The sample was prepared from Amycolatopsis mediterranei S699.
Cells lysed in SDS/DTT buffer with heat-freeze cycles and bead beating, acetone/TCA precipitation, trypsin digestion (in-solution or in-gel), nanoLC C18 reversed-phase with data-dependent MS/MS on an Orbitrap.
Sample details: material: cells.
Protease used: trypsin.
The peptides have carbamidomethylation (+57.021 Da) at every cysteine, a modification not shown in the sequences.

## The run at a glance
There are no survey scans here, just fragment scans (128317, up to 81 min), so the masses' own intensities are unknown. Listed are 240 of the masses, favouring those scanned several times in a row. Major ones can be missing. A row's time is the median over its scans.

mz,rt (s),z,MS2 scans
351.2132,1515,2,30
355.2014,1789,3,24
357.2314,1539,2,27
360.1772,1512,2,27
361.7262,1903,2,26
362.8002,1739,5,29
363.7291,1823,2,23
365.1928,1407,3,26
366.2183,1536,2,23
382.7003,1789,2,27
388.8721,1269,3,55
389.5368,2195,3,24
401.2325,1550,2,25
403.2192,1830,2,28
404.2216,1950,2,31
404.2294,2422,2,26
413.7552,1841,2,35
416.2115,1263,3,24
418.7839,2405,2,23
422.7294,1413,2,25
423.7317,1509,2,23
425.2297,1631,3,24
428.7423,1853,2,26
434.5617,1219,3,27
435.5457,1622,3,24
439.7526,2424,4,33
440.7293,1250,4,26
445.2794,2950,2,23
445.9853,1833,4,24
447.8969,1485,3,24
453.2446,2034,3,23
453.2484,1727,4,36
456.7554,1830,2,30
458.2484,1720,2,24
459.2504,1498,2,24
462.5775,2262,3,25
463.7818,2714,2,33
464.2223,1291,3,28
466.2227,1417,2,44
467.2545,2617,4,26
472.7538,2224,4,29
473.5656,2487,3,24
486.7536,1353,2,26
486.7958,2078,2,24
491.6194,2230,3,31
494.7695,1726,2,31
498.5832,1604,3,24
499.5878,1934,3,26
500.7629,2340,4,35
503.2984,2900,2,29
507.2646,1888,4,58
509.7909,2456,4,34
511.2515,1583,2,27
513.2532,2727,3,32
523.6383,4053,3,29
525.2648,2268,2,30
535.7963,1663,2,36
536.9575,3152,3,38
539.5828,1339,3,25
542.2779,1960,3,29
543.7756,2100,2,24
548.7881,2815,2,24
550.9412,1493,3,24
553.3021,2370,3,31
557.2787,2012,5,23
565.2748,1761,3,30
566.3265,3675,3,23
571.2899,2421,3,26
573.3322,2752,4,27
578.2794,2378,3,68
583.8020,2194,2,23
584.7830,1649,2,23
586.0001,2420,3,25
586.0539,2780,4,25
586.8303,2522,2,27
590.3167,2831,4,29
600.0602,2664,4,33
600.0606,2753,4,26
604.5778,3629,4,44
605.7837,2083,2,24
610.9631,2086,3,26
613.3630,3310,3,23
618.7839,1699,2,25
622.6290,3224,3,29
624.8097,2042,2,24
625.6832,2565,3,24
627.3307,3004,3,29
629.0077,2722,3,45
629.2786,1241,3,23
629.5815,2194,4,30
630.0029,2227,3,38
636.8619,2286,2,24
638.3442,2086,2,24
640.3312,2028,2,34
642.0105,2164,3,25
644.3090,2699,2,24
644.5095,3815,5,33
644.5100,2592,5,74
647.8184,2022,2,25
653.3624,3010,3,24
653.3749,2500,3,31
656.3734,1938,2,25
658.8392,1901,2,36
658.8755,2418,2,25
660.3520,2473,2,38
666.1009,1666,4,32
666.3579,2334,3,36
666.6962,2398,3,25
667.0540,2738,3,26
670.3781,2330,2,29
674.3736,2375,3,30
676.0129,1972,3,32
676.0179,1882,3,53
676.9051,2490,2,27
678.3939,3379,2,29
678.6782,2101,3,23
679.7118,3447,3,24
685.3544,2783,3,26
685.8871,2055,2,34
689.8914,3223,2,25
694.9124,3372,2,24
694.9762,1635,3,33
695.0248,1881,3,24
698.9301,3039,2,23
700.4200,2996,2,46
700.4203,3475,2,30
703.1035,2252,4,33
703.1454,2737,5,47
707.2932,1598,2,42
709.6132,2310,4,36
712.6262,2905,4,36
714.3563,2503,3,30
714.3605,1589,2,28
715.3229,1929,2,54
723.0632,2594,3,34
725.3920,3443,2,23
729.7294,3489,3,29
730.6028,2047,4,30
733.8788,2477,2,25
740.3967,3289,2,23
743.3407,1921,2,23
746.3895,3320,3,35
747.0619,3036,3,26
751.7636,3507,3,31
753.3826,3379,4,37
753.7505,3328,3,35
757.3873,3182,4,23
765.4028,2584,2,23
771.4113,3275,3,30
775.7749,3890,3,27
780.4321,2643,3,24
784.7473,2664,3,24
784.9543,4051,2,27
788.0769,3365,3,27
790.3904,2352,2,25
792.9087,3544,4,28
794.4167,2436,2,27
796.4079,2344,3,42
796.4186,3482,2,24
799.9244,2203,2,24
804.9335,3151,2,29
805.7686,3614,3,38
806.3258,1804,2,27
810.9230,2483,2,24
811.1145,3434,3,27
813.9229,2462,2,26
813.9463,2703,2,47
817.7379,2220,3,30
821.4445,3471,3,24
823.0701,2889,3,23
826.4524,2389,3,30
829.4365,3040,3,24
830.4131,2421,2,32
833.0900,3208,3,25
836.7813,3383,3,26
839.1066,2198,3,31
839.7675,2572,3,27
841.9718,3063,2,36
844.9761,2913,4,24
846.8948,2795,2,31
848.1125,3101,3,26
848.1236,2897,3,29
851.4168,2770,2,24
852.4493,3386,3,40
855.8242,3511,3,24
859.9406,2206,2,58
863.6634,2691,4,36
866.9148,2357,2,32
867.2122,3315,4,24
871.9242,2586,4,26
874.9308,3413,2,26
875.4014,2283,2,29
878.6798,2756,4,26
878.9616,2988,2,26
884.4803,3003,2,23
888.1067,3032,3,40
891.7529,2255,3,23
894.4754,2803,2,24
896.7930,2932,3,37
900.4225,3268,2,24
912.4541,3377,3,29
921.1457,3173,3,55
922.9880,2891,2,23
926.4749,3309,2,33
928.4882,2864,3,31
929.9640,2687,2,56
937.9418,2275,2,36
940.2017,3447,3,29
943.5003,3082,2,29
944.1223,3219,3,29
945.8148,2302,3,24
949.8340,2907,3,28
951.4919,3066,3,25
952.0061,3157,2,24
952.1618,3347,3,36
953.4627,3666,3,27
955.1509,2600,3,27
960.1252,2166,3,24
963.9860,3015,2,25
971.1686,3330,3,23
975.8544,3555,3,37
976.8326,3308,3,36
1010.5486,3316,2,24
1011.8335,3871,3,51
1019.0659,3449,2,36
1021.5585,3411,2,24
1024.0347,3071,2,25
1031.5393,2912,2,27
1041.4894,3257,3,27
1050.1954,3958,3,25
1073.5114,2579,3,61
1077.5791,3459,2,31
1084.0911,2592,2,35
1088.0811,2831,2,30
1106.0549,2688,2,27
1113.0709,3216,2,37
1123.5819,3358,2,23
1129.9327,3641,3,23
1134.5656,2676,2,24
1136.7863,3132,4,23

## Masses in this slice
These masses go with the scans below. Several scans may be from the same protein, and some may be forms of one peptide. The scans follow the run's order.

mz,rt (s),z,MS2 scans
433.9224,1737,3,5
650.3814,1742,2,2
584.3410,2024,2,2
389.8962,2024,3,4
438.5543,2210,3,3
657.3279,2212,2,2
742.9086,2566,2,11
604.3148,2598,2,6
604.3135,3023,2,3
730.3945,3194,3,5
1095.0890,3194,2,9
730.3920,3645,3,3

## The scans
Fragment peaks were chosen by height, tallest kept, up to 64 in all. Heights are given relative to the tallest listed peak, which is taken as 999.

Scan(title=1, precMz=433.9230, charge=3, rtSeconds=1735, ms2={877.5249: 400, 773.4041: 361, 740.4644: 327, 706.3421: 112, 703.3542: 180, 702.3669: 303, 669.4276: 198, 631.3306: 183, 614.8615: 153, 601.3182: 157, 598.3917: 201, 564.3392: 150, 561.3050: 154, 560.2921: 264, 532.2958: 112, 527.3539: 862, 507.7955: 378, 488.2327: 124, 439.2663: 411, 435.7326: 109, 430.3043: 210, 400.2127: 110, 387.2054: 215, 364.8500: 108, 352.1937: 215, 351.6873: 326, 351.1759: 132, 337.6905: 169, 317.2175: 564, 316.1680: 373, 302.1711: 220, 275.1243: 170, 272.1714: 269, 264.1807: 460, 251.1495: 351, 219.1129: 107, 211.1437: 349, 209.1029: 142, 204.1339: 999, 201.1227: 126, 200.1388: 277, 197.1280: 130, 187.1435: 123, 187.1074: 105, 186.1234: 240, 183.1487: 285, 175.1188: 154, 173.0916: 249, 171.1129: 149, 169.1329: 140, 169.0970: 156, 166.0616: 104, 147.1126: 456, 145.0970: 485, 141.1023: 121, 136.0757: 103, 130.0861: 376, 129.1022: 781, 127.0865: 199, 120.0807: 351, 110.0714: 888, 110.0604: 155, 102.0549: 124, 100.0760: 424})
Top candidate: ATLHHAAAPLIGK
Confidence: 0.99
Fragment assignments: immonium H (110.0714), y1-H2O (129.1022), y1-NH3 (130.0861), int. AP-CO (141.1023), a2 (145.0970), y1 (147.1126), int. AP (169.0970), int. IG (171.1129), b2 (173.0916), int. PL-CO (183.1487), y2-H2O (186.1234), y2-NH3 (187.1074), y2 (204.1339), int. HA (209.1029), int. PL (211.1437), int. LH (251.1495), y5²⁺ (264.1807), int. HH (275.1243), b6²⁺ (316.1680), y3 (317.2175), int. HAAA (351.1759), b7²⁺ (351.6873), b8²⁺ (387.2054), y4 (430.3043), b9²⁺ (435.7326), y9²⁺ (439.2663), y10²⁺ (507.7955), y5 (527.3539), a5 (532.2958), b5 (560.2921), y11²⁺ (564.3392), y6 (598.3917), y12²⁺ (614.8615), b6 (631.3306), y7 (669.4276), b7 (702.3669), y8 (740.4644), b8 (773.4041), y9 (877.5249)

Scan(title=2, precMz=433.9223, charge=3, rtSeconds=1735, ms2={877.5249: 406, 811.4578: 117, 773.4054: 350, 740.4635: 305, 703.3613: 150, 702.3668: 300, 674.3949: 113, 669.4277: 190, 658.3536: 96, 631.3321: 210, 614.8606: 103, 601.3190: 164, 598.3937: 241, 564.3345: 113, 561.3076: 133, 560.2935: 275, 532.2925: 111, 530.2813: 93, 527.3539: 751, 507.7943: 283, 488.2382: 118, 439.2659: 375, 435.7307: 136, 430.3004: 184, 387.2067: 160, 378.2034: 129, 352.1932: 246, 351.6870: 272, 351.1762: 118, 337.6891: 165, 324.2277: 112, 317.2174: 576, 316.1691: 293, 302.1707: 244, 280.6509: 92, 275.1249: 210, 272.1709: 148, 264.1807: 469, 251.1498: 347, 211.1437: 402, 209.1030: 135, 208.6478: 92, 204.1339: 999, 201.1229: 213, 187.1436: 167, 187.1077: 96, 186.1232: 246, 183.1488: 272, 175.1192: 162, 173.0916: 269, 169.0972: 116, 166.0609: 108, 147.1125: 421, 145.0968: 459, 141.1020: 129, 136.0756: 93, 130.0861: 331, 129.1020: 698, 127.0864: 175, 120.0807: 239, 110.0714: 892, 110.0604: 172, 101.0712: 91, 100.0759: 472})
Same precursor as scan 1 and at about the same time. Shared peaks include scan 1's y6, y7, y8, y9, y9²⁺, y10²⁺, y11²⁺ and y12²⁺.
Top candidate: ATLHHAAAPLIGK
Confidence: 0.99
Fragment assignments: immonium H (110.0714), y1-H2O (129.1020), y1-NH3 (130.0861), int. AP-CO (141.1020), a2 (145.0968), y1 (147.1125), int. AP (169.0972), b2 (173.0916), int. PL-CO (183.1488), y2-H2O (186.1232), y2-NH3 (187.1077), y2 (204.1339), int. HA (209.1030), int. PL (211.1437), int. LH (251.1498), y5²⁺ (264.1807), int. HH (275.1249), b5²⁺ (280.6509), b6²⁺ (316.1691), y3 (317.2174), int. PLI (324.2277), int. HAAA (351.1762), b7²⁺ (351.6870), b8-H2O²⁺ (378.2034), b8²⁺ (387.2067), y4 (430.3004), b9²⁺ (435.7307), y9²⁺ (439.2659), y10²⁺ (507.7943), y5 (527.3539), b5 (560.2935), y11²⁺ (564.3345), y6 (598.3937), y12²⁺ (614.8606), b6 (631.3321), y7 (669.4277), b7 (702.3668), y8 (740.4635), b8 (773.4054), y9 (877.5249)

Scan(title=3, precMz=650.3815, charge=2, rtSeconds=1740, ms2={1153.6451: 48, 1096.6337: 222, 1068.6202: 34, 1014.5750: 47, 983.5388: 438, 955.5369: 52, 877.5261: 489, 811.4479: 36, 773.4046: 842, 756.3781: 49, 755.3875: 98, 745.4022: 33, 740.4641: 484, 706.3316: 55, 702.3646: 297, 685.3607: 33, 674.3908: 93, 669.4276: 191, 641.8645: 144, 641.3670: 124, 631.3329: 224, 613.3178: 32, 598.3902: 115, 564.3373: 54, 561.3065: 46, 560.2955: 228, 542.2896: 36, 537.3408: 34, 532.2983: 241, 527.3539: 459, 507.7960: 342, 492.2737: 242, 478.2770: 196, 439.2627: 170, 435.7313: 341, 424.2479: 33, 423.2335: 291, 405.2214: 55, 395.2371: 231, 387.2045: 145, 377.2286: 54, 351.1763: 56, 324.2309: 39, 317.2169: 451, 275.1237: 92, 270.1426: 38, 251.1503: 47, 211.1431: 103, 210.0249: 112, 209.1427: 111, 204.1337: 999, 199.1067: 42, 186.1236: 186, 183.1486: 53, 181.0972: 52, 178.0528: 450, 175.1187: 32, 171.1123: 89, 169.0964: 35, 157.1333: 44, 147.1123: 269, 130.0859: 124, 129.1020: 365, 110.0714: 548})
The same neutral mass as scan 1, in a different charge state and at about the same time. The peaks in common include that scan's y5, y6, y7, y8, y9, y9²⁺, y10²⁺ and y11²⁺.
Top candidate: ATLHHAAAPLIGK
Confidence: 0.99
Fragment assignments: immonium H (110.0714), y1-H2O (129.1020), y1-NH3 (130.0859), y1 (147.1123), int. AP (169.0964), int. IG (171.1123), int. PL-CO (183.1486), y2-H2O (186.1236), y2 (204.1337), int. PL (211.1431), int. LH (251.1503), int. HH (275.1237), y3 (317.2169), int. HAAA (351.1763), b8²⁺ (387.2045), a4 (395.2371), b4-H2O (405.2214), b4 (423.2335), b9²⁺ (435.7313), y9²⁺ (439.2627), b10²⁺ (492.2737), y10²⁺ (507.7960), y5 (527.3539), a5 (532.2983), b5 (560.2955), y11²⁺ (564.3373), y6 (598.3902), b6-H2O (613.3178), b6 (631.3329), precursor-H2O²⁺ (641.3670), precursor-NH3²⁺ (641.8645), y7 (669.4276), b7 (702.3646), y8 (740.4641), b8-H2O (755.3875), b8 (773.4046), y9 (877.5261), b10 (983.5388), y10 (1014.5750), b11 (1096.6337), b12 (1153.6451)

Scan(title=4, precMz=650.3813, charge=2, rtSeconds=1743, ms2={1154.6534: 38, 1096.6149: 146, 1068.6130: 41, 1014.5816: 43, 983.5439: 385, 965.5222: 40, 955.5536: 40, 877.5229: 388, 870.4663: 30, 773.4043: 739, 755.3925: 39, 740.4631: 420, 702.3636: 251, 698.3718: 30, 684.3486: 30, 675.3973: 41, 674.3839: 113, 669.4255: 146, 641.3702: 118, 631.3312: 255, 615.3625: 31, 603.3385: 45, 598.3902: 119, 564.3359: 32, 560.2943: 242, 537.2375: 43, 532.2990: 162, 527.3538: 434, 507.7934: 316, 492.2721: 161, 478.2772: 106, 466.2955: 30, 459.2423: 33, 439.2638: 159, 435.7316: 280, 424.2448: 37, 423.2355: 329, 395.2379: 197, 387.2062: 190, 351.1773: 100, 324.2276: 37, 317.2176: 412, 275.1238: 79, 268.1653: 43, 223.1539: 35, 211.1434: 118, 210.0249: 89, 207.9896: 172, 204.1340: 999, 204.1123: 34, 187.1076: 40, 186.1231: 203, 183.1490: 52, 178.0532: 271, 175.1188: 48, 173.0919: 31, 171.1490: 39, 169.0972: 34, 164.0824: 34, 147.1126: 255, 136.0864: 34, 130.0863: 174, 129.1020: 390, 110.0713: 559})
The same precursor as scan 3 and at about the same time. The peaks in common include that scan's y6, y7, y8, y9, y9²⁺, y10, y10²⁺ and y11²⁺.
Top candidate: ATLHHAAAPLIGK
Confidence: 0.99
Fragment assignments: immonium H (110.0713), y1-H2O (129.1020), y1-NH3 (130.0863), y1 (147.1126), int. AP (169.0972), b2 (173.0919), int. PL-CO (183.1490), y2-H2O (186.1231), y2-NH3 (187.1076), y2 (204.1340), int. PL (211.1434), b3-H2O (268.1653), int. HH (275.1238), y3 (317.2176), int. PLI (324.2276), int. HAAA (351.1773), b8²⁺ (387.2062), a4 (395.2379), b4 (423.2355), b9²⁺ (435.7316), y9²⁺ (439.2638), int. LHHA (459.2423), b10²⁺ (492.2721), y10²⁺ (507.7934), y5 (527.3538), a5 (532.2990), b5 (560.2943), y11²⁺ (564.3359), y6 (598.3902), a6 (603.3385), b6 (631.3312), precursor-H2O²⁺ (641.3702), y7 (669.4255), b7-H2O (684.3486), b7 (702.3636), y8 (740.4631), b8-H2O (755.3925), b8 (773.4043), b9 (870.4663), y9 (877.5229), b10-H2O (965.5222), b10 (983.5439), y10 (1014.5816), b11 (1096.6149)

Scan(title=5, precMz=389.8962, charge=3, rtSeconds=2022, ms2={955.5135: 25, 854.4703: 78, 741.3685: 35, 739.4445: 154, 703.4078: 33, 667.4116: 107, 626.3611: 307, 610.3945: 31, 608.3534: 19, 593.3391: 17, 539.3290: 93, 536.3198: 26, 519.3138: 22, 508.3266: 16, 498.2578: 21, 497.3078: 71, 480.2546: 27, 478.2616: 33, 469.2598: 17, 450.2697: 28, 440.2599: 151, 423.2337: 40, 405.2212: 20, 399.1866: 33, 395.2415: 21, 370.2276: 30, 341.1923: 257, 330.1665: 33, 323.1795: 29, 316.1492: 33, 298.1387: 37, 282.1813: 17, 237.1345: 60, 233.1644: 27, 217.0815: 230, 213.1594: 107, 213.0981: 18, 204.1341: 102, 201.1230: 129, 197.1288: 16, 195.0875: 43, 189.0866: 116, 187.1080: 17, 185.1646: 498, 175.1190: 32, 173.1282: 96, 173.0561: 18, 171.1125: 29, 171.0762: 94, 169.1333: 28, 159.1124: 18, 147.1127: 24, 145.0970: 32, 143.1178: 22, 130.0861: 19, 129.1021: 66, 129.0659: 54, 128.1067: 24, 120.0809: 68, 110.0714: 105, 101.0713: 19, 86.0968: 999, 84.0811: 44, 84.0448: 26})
Top candidate: LVTDLSVVHGK
Confidence: 0.99
Fragment assignments: immonium K-NH3 (84.0811), immonium L/I (86.0968), immonium H (110.0714), y1-H2O (129.1021), y1-NH3 (130.0861), y1 (147.1127), int. VT-CO (173.1282), a2 (185.1646), y2-NH3 (187.1080), int. TD-CO (189.0866), int. HG (195.0875), int. VT (201.1230), y2 (204.1341), b2 (213.1594), int. TD (217.0815), int. VH (237.1345), int. VTD-H2O (298.1387), int. VTD (316.1492), y3-H2O (323.1795), int. TDL (330.1665), y3 (341.1923), y7²⁺ (370.2276), y4-NH3 (423.2337), y4 (440.2599), y9-H2O²⁺ (469.2598), y9²⁺ (478.2616), y5 (539.3290), y6-H2O (608.3534), y6 (626.3611), y7 (739.4445), y8 (854.4703), y9 (955.5135)

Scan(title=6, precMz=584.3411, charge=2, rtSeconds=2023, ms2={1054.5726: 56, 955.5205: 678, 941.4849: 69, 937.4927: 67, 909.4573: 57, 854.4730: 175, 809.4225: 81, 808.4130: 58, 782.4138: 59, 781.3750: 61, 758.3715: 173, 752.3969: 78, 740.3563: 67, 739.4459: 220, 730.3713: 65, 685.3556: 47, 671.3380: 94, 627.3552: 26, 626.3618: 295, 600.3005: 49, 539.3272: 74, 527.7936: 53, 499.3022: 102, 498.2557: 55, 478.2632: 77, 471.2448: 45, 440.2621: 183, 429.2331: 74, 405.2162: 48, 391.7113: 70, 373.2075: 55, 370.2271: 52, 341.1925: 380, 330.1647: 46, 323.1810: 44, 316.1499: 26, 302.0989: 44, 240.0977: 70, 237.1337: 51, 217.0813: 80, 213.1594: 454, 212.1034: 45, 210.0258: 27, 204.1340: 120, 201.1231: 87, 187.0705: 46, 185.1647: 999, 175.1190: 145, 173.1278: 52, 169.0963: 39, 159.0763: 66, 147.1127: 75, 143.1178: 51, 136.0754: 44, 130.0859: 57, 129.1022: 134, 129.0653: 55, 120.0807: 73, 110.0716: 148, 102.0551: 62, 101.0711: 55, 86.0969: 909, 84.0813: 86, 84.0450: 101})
Same neutral mass as scan 5, at another charge and at about the same time. The peaks in common include scan 5's y4, y5, y6, y7, y7²⁺, y8, y9 and y9²⁺.
Top candidate: LVTDLSVVHGK
Confidence: 0.99
Fragment assignments: immonium K-NH3 (84.0813), immonium L/I (86.0969), immonium H (110.0716), y1-H2O (129.1022), y1-NH3 (130.0859), y1 (147.1127), int. VT-CO (173.1278), a2 (185.1647), int. VT (201.1231), y2 (204.1340), b2 (213.1594), int. TD (217.0813), int. VH (237.1337), int. VTD (316.1499), y3-H2O (323.1810), int. TDL (330.1647), y3 (341.1925), y7²⁺ (370.2271), b4 (429.2331), y4 (440.2621), y9²⁺ (478.2632), y10²⁺ (527.7936), y5 (539.3272), y6 (626.3618), y7 (739.4459), y8 (854.4730), y9 (955.5205)

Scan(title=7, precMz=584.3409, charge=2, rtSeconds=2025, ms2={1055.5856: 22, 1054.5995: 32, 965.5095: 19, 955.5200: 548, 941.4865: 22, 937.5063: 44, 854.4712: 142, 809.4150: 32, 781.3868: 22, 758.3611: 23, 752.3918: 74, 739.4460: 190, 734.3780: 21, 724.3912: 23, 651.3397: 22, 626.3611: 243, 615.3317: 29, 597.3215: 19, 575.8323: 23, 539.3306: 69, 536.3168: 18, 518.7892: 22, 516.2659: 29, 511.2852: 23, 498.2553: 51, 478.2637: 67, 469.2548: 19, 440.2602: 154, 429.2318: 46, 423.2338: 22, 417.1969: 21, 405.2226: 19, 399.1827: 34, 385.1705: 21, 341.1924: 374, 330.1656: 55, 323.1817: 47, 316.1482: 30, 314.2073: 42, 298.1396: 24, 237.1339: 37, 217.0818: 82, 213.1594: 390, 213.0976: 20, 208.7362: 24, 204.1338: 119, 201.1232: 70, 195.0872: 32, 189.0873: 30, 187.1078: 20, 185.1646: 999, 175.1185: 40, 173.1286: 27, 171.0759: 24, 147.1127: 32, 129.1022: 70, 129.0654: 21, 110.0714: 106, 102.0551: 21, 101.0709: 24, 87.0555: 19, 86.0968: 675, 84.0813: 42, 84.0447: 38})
The same precursor as scan 6 and at about the same time. The peaks in common include that scan's y3, y4, y5, y6, y7, y8, y9 and y9²⁺.
Top candidate: LVTDLSVVHGK
Confidence: 0.99
Fragment assignments: immonium K-NH3 (84.0813), immonium L/I (86.0968), immonium H (110.0714), y1-H2O (129.1022), y1 (147.1127), int. VT-CO (173.1286), a2 (185.1646), y2-NH3 (187.1078), int. TD-CO (189.0873), int. HG (195.0872), int. VT (201.1232), y2 (204.1338), b2 (213.1594), int. TD (217.0818), int. VH (237.1339), int. VTD-H2O (298.1396), b3 (314.2073), int. VTD (316.1482), y3-H2O (323.1817), int. TDL (330.1656), y3 (341.1924), int. TDLS (417.1969), y4-NH3 (423.2338), b4 (429.2318), y4 (440.2602), y9-H2O²⁺ (469.2548), y9²⁺ (478.2637), b10²⁺ (511.2852), y10-H2O²⁺ (518.7892), y5 (539.3306), y6 (626.3611), y7 (739.4460), y8 (854.4712), y9-H2O (937.5063), y9 (955.5200)

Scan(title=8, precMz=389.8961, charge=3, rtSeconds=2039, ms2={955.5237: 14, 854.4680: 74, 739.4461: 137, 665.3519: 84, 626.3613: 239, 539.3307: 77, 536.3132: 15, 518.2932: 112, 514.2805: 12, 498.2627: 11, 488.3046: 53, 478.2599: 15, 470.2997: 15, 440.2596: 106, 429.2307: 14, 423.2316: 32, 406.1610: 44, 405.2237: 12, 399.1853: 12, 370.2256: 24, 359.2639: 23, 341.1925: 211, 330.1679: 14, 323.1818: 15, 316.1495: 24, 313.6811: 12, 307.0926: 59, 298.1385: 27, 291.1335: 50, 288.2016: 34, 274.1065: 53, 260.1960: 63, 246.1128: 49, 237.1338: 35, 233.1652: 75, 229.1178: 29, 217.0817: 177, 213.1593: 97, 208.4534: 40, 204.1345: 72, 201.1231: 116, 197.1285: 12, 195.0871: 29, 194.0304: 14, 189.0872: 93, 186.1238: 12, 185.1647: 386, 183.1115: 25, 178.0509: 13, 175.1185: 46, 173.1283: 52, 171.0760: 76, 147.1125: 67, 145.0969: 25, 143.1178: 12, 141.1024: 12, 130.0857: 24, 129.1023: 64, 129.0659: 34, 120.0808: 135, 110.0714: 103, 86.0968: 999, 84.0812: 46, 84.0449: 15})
The same precursor as scan 5 and at about the same time. Shared peaks include scan 5's y4, y5, y6, y7, y7²⁺, y8, y9 and y9²⁺.
Top candidate: LVTDLSVVHGK
Confidence: 0.99
Fragment assignments: immonium K-NH3 (84.0812), immonium L/I (86.0968), immonium H (110.0714), y1-H2O (129.1023), y1-NH3 (130.0857), y1 (147.1125), int. VT-CO (173.1283), int. VT-H2O (183.1115), a2 (185.1647), y2-H2O (186.1238), int. TD-CO (189.0872), int. HG (195.0871), int. VT (201.1231), y2 (204.1345), b2 (213.1593), int. TD (217.0817), int. DL (229.1178), int. VH (237.1338), int. VTD-H2O (298.1385), y6²⁺ (313.6811), int. VTD (316.1495), y3-H2O (323.1818), int. TDL (330.1679), y3 (341.1925), y7²⁺ (370.2256), y4-NH3 (423.2316), b4 (429.2307), y4 (440.2596), y9²⁺ (478.2599), y5 (539.3307), y6 (626.3613), y7 (739.4461), y8 (854.4680), y9 (955.5237)

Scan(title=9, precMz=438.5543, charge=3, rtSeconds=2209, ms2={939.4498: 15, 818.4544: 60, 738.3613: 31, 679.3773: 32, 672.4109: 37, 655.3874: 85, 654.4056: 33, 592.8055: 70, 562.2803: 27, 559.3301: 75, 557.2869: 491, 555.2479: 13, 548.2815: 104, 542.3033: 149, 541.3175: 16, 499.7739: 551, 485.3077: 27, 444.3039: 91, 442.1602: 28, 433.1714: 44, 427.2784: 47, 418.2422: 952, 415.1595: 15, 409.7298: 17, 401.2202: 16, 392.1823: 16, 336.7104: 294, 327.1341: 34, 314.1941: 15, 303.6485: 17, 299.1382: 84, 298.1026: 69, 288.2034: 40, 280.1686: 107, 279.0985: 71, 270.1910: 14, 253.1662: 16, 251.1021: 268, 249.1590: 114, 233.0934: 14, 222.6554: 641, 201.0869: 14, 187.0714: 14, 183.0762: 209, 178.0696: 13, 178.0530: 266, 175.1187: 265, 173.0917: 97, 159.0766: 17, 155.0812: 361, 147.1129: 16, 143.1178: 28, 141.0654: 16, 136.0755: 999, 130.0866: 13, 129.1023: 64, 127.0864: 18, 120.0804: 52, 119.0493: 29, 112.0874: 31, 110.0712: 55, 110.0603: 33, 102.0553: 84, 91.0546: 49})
Top candidate: EADYYIDLRR
Confidence: 0.99
Fragment assignments: a1 (102.0553), immonium R-NH3 (112.0874), immonium Y (136.0755), int. AD-CO (159.0766), a2 (173.0917), y1 (175.1187), b2-H2O (183.0762), int. AD (187.0714), b2 (201.0869), y3²⁺ (222.6554), int. DY-CO (251.1021), int. LR (270.1910), int. DY (279.0985), y4²⁺ (280.1686), b3-H2O (298.1026), int. YY-CO (299.1382), y2-NH3 (314.1941), int. YY (327.1341), y5²⁺ (336.7104), int. YID (392.1823), y6-NH3²⁺ (409.7298), y6²⁺ (418.2422), y3-NH3 (427.2784), int. DYY (442.1602), y3 (444.3039), y7²⁺ (499.7739), y4-H2O (541.3175), y4-NH3 (542.3033), y8-H2O²⁺ (548.2815), int. DYYI (555.2479), y8²⁺ (557.2869), y4 (559.3301), y9²⁺ (592.8055), y5-H2O (654.4056), y5-NH3 (655.3874), y5 (672.4109), y6-NH3 (818.4544)

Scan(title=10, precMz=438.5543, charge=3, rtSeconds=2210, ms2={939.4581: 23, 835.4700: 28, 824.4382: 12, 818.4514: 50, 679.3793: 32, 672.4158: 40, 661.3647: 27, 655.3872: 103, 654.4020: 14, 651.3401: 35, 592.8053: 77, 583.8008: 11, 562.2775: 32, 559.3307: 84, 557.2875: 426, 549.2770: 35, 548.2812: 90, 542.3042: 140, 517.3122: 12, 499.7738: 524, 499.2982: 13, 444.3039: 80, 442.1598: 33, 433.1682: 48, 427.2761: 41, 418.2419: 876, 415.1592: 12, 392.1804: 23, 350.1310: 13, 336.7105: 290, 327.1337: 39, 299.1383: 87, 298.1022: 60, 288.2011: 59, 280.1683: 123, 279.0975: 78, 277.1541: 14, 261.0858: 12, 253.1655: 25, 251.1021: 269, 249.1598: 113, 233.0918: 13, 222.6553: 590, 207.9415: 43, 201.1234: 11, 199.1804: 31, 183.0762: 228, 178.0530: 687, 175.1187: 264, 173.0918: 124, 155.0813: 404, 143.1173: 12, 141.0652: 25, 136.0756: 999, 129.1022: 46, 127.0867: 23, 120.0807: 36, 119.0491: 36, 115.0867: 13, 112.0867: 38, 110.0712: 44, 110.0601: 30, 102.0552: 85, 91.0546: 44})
The same precursor as scan 9 and at about the same time. The peaks in common include that scan's y4, y4²⁺, y5, y5²⁺, y6²⁺, y7²⁺, y8²⁺ and y9²⁺.
Top candidate: EADYYIDLRR
Confidence: 0.99
Fragment assignments: a1 (102.0552), immonium R-NH3 (112.0867), immonium Y (136.0756), a2 (173.0918), y1 (175.1187), b2-H2O (183.0762), y3²⁺ (222.6553), int. YI-CO (249.1598), int. DY-CO (251.1021), int. YI (277.1541), int. DY (279.0975), y4²⁺ (280.1683), b3-H2O (298.1022), int. YY-CO (299.1383), int. YY (327.1337), y5²⁺ (336.7105), int. ADY (350.1310), int. YID (392.1804), y6²⁺ (418.2419), y3-NH3 (427.2761), int. DYY (442.1598), y3 (444.3039), y7²⁺ (499.7738), y4-NH3 (542.3042), y8-H2O²⁺ (548.2812), y8²⁺ (557.2875), y4 (559.3307), y9-H2O²⁺ (583.8008), y9²⁺ (592.8053), y5-H2O (654.4020), y5-NH3 (655.3872), y5 (672.4158), y6-NH3 (818.4514), y6 (835.4700)

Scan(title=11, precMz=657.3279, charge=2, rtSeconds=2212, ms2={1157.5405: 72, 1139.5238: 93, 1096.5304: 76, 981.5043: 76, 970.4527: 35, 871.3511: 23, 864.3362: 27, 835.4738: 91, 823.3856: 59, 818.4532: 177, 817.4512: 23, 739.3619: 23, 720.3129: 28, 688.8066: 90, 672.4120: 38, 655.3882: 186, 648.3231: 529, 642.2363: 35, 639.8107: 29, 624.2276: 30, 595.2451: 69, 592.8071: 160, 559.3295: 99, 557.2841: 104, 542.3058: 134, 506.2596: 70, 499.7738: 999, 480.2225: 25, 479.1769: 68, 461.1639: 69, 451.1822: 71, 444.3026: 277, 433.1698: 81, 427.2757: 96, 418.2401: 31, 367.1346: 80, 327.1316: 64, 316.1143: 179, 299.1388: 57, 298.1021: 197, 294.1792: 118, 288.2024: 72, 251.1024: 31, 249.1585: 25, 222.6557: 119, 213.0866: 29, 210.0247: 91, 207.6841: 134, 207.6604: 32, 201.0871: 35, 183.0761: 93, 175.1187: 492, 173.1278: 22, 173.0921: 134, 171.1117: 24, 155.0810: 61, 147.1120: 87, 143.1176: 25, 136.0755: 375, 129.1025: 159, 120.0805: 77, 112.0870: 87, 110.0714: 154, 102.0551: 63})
The same neutral mass as scan 9, at another charge and at about the same time. Shared peaks include that scan's y1, y3, y4, y5, y6²⁺, y7²⁺, y8²⁺ and y9²⁺.
Top candidate: EADYYIDLRR
Confidence: 0.98
Fragment assignments: a1 (102.0551), immonium R-NH3 (112.0870), immonium Y (136.0755), a2 (173.0921), y1 (175.1187), b2-H2O (183.0761), b2 (201.0871), b3-H2O (298.1021), int. YY-CO (299.1388), b3 (316.1143), int. YY (327.1316), y6²⁺ (418.2401), y3-NH3 (427.2757), y3 (444.3026), a4 (451.1822), b4-H2O (461.1639), b4 (479.1769), y7²⁺ (499.7738), y4-NH3 (542.3058), y8²⁺ (557.2841), y4 (559.3295), y9²⁺ (592.8071), b5-H2O (624.2276), b5 (642.2363), precursor-H2O²⁺ (648.3231), y5-NH3 (655.3882), y5 (672.4120), y6-NH3 (818.4532), y6 (835.4738), y7-NH3 (981.5043), y8-NH3 (1096.5304), b9 (1139.5238)
Probable co-eluting peptide: DNHIDPGDHFSETPDFK (3+, m/z 657.62): y1 (147.1120), y2 (294.1792), b3 (367.1346), y4 (506.2596), b5 (595.2451), y7 (823.3856), y8 (970.4527)

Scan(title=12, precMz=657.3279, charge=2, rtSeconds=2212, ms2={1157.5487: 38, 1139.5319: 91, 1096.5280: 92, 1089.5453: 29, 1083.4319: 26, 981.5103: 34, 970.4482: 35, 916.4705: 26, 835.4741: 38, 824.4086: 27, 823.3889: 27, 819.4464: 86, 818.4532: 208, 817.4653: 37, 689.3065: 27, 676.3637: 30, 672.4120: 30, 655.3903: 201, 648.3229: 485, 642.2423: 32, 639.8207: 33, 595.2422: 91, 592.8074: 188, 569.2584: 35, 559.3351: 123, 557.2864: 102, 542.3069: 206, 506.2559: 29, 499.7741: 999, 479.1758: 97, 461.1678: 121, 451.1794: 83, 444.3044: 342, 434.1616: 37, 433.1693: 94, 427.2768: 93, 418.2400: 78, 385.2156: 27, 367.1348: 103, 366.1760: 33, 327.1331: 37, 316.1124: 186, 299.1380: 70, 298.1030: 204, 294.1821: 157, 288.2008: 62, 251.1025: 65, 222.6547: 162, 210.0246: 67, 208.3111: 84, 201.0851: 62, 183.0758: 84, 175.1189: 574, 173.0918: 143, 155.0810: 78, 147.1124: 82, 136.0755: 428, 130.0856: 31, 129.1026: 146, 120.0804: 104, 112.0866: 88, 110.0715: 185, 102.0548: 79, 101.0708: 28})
Same precursor as scan 11 and at about the same time. Recurring here: that scan's y3, y4, y5, y6, y6²⁺, y7²⁺, y8²⁺ and y9²⁺.
Top candidate: EADYYIDLRR
Confidence: 0.98
Fragment assignments: a1 (102.0548), immonium R-NH3 (112.0866), immonium Y (136.0755), a2 (173.0918), y1 (175.1189), b2-H2O (183.0758), b2 (201.0851), b3-H2O (298.1030), int. YY-CO (299.1380), b3 (316.1124), int. YY (327.1331), int. DLR (385.2156), y6²⁺ (418.2400), y3-NH3 (427.2768), y3 (444.3044), a4 (451.1794), b4-H2O (461.1678), b4 (479.1758), y7²⁺ (499.7741), y4-NH3 (542.3069), y8²⁺ (557.2864), y4 (559.3351), y9²⁺ (592.8074), b5 (642.2423), precursor-H2O²⁺ (648.3229), y5-NH3 (655.3903), y5 (672.4120), y6-H2O (817.4653), y6-NH3 (818.4532), y6 (835.4741), y7-NH3 (981.5103), y8-NH3 (1096.5280), b9 (1139.5319)
Probable co-eluting peptide: DNHIDPGDHFSETPDFK (3+, m/z 657.62): y1 (147.1124), y2 (294.1821), b3 (367.1348), y4 (506.2559), b5 (595.2422), y8 (970.4482)

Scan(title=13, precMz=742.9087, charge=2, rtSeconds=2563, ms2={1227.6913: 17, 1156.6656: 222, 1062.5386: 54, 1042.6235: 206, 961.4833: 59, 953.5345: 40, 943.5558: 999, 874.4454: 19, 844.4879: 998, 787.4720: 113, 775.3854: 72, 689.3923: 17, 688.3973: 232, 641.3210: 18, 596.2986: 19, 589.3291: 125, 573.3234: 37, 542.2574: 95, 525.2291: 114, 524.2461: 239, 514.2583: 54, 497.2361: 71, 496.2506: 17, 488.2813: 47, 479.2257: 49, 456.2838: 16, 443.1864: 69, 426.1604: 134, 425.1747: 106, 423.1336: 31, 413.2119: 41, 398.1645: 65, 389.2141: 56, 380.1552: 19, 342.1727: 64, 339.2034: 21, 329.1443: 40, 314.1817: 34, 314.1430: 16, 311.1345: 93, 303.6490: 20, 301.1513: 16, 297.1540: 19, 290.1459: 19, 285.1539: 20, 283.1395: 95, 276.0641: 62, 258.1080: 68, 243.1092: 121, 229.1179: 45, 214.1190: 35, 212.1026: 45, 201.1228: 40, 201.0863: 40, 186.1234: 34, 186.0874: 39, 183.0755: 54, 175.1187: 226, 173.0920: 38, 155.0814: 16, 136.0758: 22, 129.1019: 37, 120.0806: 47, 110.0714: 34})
Top candidate: EAGANVVGVVTVVDR
Confidence: 0.99
Fragment assignments: a2 (173.0920), y1 (175.1187), b2-H2O (183.0755), int. AN (186.0874), int. NV-CO (186.1234), b2 (201.0863), int. VT (201.1228), int. NV (214.1190), int. GAN (243.1092), b3 (258.1080), int. ANV (285.1539), y2 (290.1459), a4 (301.1513), b4-H2O (311.1345), int. AGAN (314.1430), b4 (329.1443), y3 (389.2141), b5-H2O (425.1747), b5-NH3 (426.1604), b5 (443.1864), y4 (488.2813), a6 (514.2583), b6-H2O (524.2461), b6-NH3 (525.2291), b6 (542.2574), y5 (589.3291), b7 (641.3210), y6 (688.3973), y7 (787.4720), y8 (844.4879), y9 (943.5558), y10 (1042.6235), y11 (1156.6656)

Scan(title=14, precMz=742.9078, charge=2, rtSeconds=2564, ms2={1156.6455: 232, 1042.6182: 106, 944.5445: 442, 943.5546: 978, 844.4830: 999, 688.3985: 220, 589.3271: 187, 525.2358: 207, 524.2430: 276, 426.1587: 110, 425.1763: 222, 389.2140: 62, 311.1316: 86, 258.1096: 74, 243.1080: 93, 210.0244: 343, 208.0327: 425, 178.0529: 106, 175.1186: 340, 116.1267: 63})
The same precursor as scan 13 and at about the same time. Recurring here: that scan's y1, y3, y5, y6, y8, y9, y10 and y11.
Top candidate: EAGANVVGVVTVVDR
Confidence: 0.99
Fragment assignments: y1 (175.1186), int. GAN (243.1080), b3 (258.1096), b4-H2O (311.1316), y3 (389.2140), b5-H2O (425.1763), b5-NH3 (426.1587), b6-H2O (524.2430), b6-NH3 (525.2358), y5 (589.3271), y6 (688.3985), y8 (844.4830), y9 (943.5546), y10 (1042.6182), y11 (1156.6455)

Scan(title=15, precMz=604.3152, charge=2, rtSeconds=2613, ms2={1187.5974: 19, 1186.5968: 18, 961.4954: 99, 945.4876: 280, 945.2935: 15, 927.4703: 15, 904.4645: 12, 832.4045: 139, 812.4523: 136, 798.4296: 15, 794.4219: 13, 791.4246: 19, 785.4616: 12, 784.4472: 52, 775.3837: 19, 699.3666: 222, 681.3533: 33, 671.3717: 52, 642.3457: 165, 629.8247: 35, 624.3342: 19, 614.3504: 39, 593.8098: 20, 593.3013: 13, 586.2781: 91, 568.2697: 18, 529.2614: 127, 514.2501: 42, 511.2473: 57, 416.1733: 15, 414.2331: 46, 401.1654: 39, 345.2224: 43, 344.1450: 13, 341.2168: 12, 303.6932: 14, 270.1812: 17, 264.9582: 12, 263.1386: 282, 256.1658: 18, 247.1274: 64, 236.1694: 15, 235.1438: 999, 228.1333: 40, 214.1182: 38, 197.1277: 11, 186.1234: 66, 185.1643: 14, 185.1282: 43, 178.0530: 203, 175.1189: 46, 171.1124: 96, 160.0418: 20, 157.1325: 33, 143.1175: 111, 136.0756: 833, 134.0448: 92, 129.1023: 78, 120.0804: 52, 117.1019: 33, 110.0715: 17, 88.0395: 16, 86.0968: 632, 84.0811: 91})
Top candidate: YVLGKDDLGLD
Confidence: 0.99
Fragment assignments: immonium K-NH3 (84.0811), immonium L/I (86.0968), immonium D (88.0395), y1 (134.0448), immonium Y (136.0756), int. LG-CO (143.1175), int. LG (171.1124), int. GK (186.1234), a2 (235.1438), y2 (247.1274), b2 (263.1386), int. VLG (270.1812), int. DDL (344.1450), int. DDLG (401.1654), int. LGKD (414.2331), y5-H2O (514.2501), y7 (775.3837), y8 (832.4045), y9-H2O (927.4703), y9 (945.4876), b9 (961.4954)

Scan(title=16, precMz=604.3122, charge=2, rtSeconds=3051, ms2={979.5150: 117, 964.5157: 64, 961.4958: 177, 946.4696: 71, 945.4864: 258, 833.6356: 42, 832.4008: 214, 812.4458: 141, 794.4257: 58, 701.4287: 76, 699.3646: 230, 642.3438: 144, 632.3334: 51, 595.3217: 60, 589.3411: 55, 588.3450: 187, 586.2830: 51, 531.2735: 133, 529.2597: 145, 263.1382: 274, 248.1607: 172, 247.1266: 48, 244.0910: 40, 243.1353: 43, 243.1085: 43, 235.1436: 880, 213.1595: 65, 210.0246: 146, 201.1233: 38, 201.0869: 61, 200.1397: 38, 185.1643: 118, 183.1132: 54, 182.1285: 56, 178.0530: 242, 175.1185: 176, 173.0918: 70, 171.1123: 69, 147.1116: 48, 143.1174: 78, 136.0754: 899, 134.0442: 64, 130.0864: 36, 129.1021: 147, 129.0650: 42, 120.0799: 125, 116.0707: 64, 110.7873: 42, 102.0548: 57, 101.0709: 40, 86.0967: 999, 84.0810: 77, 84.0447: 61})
The same precursor as scan 15, but 7 min later. The peaks in common include that scan's b2, b9, y1, y2, y8 and y9.
Top candidate: YVLGKDDLGLD
Confidence: 0.85
Fragment assignments: immonium K-NH3 (84.0810), immonium L/I (86.0967), y1 (134.0442), immonium Y (136.0754), int. LG-CO (143.1174), int. LG (171.1123), int. VL-CO (185.1643), int. VL (213.1595), a2 (235.1436), y2 (247.1266), b2 (263.1382), y8 (832.4008), y9 (945.4864), b9 (961.4958)

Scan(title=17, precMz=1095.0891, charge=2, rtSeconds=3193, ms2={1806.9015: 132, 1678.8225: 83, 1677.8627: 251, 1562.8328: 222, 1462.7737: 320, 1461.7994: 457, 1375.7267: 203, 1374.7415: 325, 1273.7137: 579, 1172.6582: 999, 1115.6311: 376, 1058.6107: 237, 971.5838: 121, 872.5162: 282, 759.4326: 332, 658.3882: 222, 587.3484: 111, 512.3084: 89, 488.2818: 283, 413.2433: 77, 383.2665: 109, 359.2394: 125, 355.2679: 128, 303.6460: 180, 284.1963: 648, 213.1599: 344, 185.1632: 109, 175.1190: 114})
Top candidate: VLAVEDTSTTGGSVLTAVEALR
Confidence: 0.99
Fragment assignments: y1 (175.1190), a2 (185.1632), b2 (213.1599), b3 (284.1963), a4 (355.2679), y3 (359.2394), b4 (383.2665), y4 (488.2818), b5 (512.3084), y5 (587.3484), y6 (658.3882), y7 (759.4326), y8 (872.5162), y9 (971.5838), y10 (1058.6107), y11 (1115.6311), y12 (1172.6582), y13 (1273.7137), y14 (1374.7415), y15 (1461.7994), y16 (1562.8328), y17 (1677.8627), y18 (1806.9015)

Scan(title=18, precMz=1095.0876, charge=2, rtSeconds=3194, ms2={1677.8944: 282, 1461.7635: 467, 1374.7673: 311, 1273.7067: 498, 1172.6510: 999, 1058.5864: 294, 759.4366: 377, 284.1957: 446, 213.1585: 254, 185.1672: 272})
The same precursor as scan 17 and at about the same time. Shared peaks include that scan's b2, b3, y7, y12, y13, y14 and y17.
Top candidate: VLAVEDTSTTGGSVLTAVEALR
Confidence: 0.90
Fragment assignments: a2 (185.1672), b2 (213.1585), b3 (284.1957), y7 (759.4366), y12 (1172.6510), y13 (1273.7067), y14 (1374.7673), y15 (1461.7635), y17 (1677.8944)

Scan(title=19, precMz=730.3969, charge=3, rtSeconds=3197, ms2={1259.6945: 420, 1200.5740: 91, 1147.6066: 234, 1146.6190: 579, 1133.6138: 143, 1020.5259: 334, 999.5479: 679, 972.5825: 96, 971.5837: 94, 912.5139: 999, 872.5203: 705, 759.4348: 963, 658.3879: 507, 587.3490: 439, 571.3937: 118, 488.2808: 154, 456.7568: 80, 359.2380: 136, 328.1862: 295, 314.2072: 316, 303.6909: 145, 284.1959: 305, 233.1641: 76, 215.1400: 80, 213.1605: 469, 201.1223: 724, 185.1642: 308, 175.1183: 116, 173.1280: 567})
The same neutral mass as scan 17, at another charge and at about the same time. Shared peaks include that scan's y1, y3, y4, y5, y6, y7, y8 and y9.
Top candidate: VLAVEDTSTTGGSVLTAVEALR
Confidence: 0.90
Fragment assignments: y1 (175.1183), a2 (185.1642), b2 (213.1605), int. LT (215.1400), b3 (284.1959), int. VLT (314.2072), y3 (359.2380), y4 (488.2808), y5 (587.3490), y6 (658.3879), y7 (759.4348), y8 (872.5203), y9 (971.5837), y9 iso1 (972.5825), b13-H2O (1200.5740)

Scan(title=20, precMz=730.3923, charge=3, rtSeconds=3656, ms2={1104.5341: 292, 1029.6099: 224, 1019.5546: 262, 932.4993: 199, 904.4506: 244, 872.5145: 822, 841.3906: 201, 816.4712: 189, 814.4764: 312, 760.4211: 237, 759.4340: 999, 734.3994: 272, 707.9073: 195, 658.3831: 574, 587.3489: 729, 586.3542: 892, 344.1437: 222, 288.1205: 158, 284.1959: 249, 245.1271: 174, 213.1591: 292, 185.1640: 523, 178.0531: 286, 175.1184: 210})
Same neutral mass as scan 18, in a different charge state, but 8 min later. Shared peaks include that scan's b2, b3 and y7.
Top candidate: VLAVEDTSTTGGSVLTAVEALR
Confidence: 0.90
Fragment assignments: y1 (175.1184), a2 (185.1640), b2 (213.1591), b3 (284.1959), int. VED (344.1437), y5 (587.3489), y6 (658.3831), y7 (759.4340), y8 (872.5145)

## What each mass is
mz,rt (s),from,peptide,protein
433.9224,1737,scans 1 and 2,ATLHHAAAPLIGK,pyrE
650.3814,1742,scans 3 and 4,ATLHHAAAPLIGK,pyrE
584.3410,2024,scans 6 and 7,LVTDLSVVHGK,pyrE
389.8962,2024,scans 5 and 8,LVTDLSVVHGK,pyrE
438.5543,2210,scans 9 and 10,EADYYIDLRR,pyrE
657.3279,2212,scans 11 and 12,EADYYIDLRR,pyrE
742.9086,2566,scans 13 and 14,EAGANVVGVVTVVDR,pyrE
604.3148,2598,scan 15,YVLGKDDLGLD,pyrE
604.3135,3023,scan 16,YVLGKDDLGLD,pyrE
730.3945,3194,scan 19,VLAVEDTSTTGGSVLTAVEALR,pyrE
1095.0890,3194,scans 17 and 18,VLAVEDTSTTGGSVLTAVEALR,pyrE
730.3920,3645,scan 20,VLAVEDTSTTGGSVLTAVEALR,pyrE

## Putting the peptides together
- Scans 1, 2, 3, 4, 5, 6, 7, 8, 9, 10, 11, 12, 13, 14, 15, 16, 17, 18, 19 and 20: 6 peptides of Orotate phosphoribosyltransferase (pyrE, A0A9R0UG48). These scans cover residues 17-27, 35-57, 124-160 and 177-187 of its 187 residues.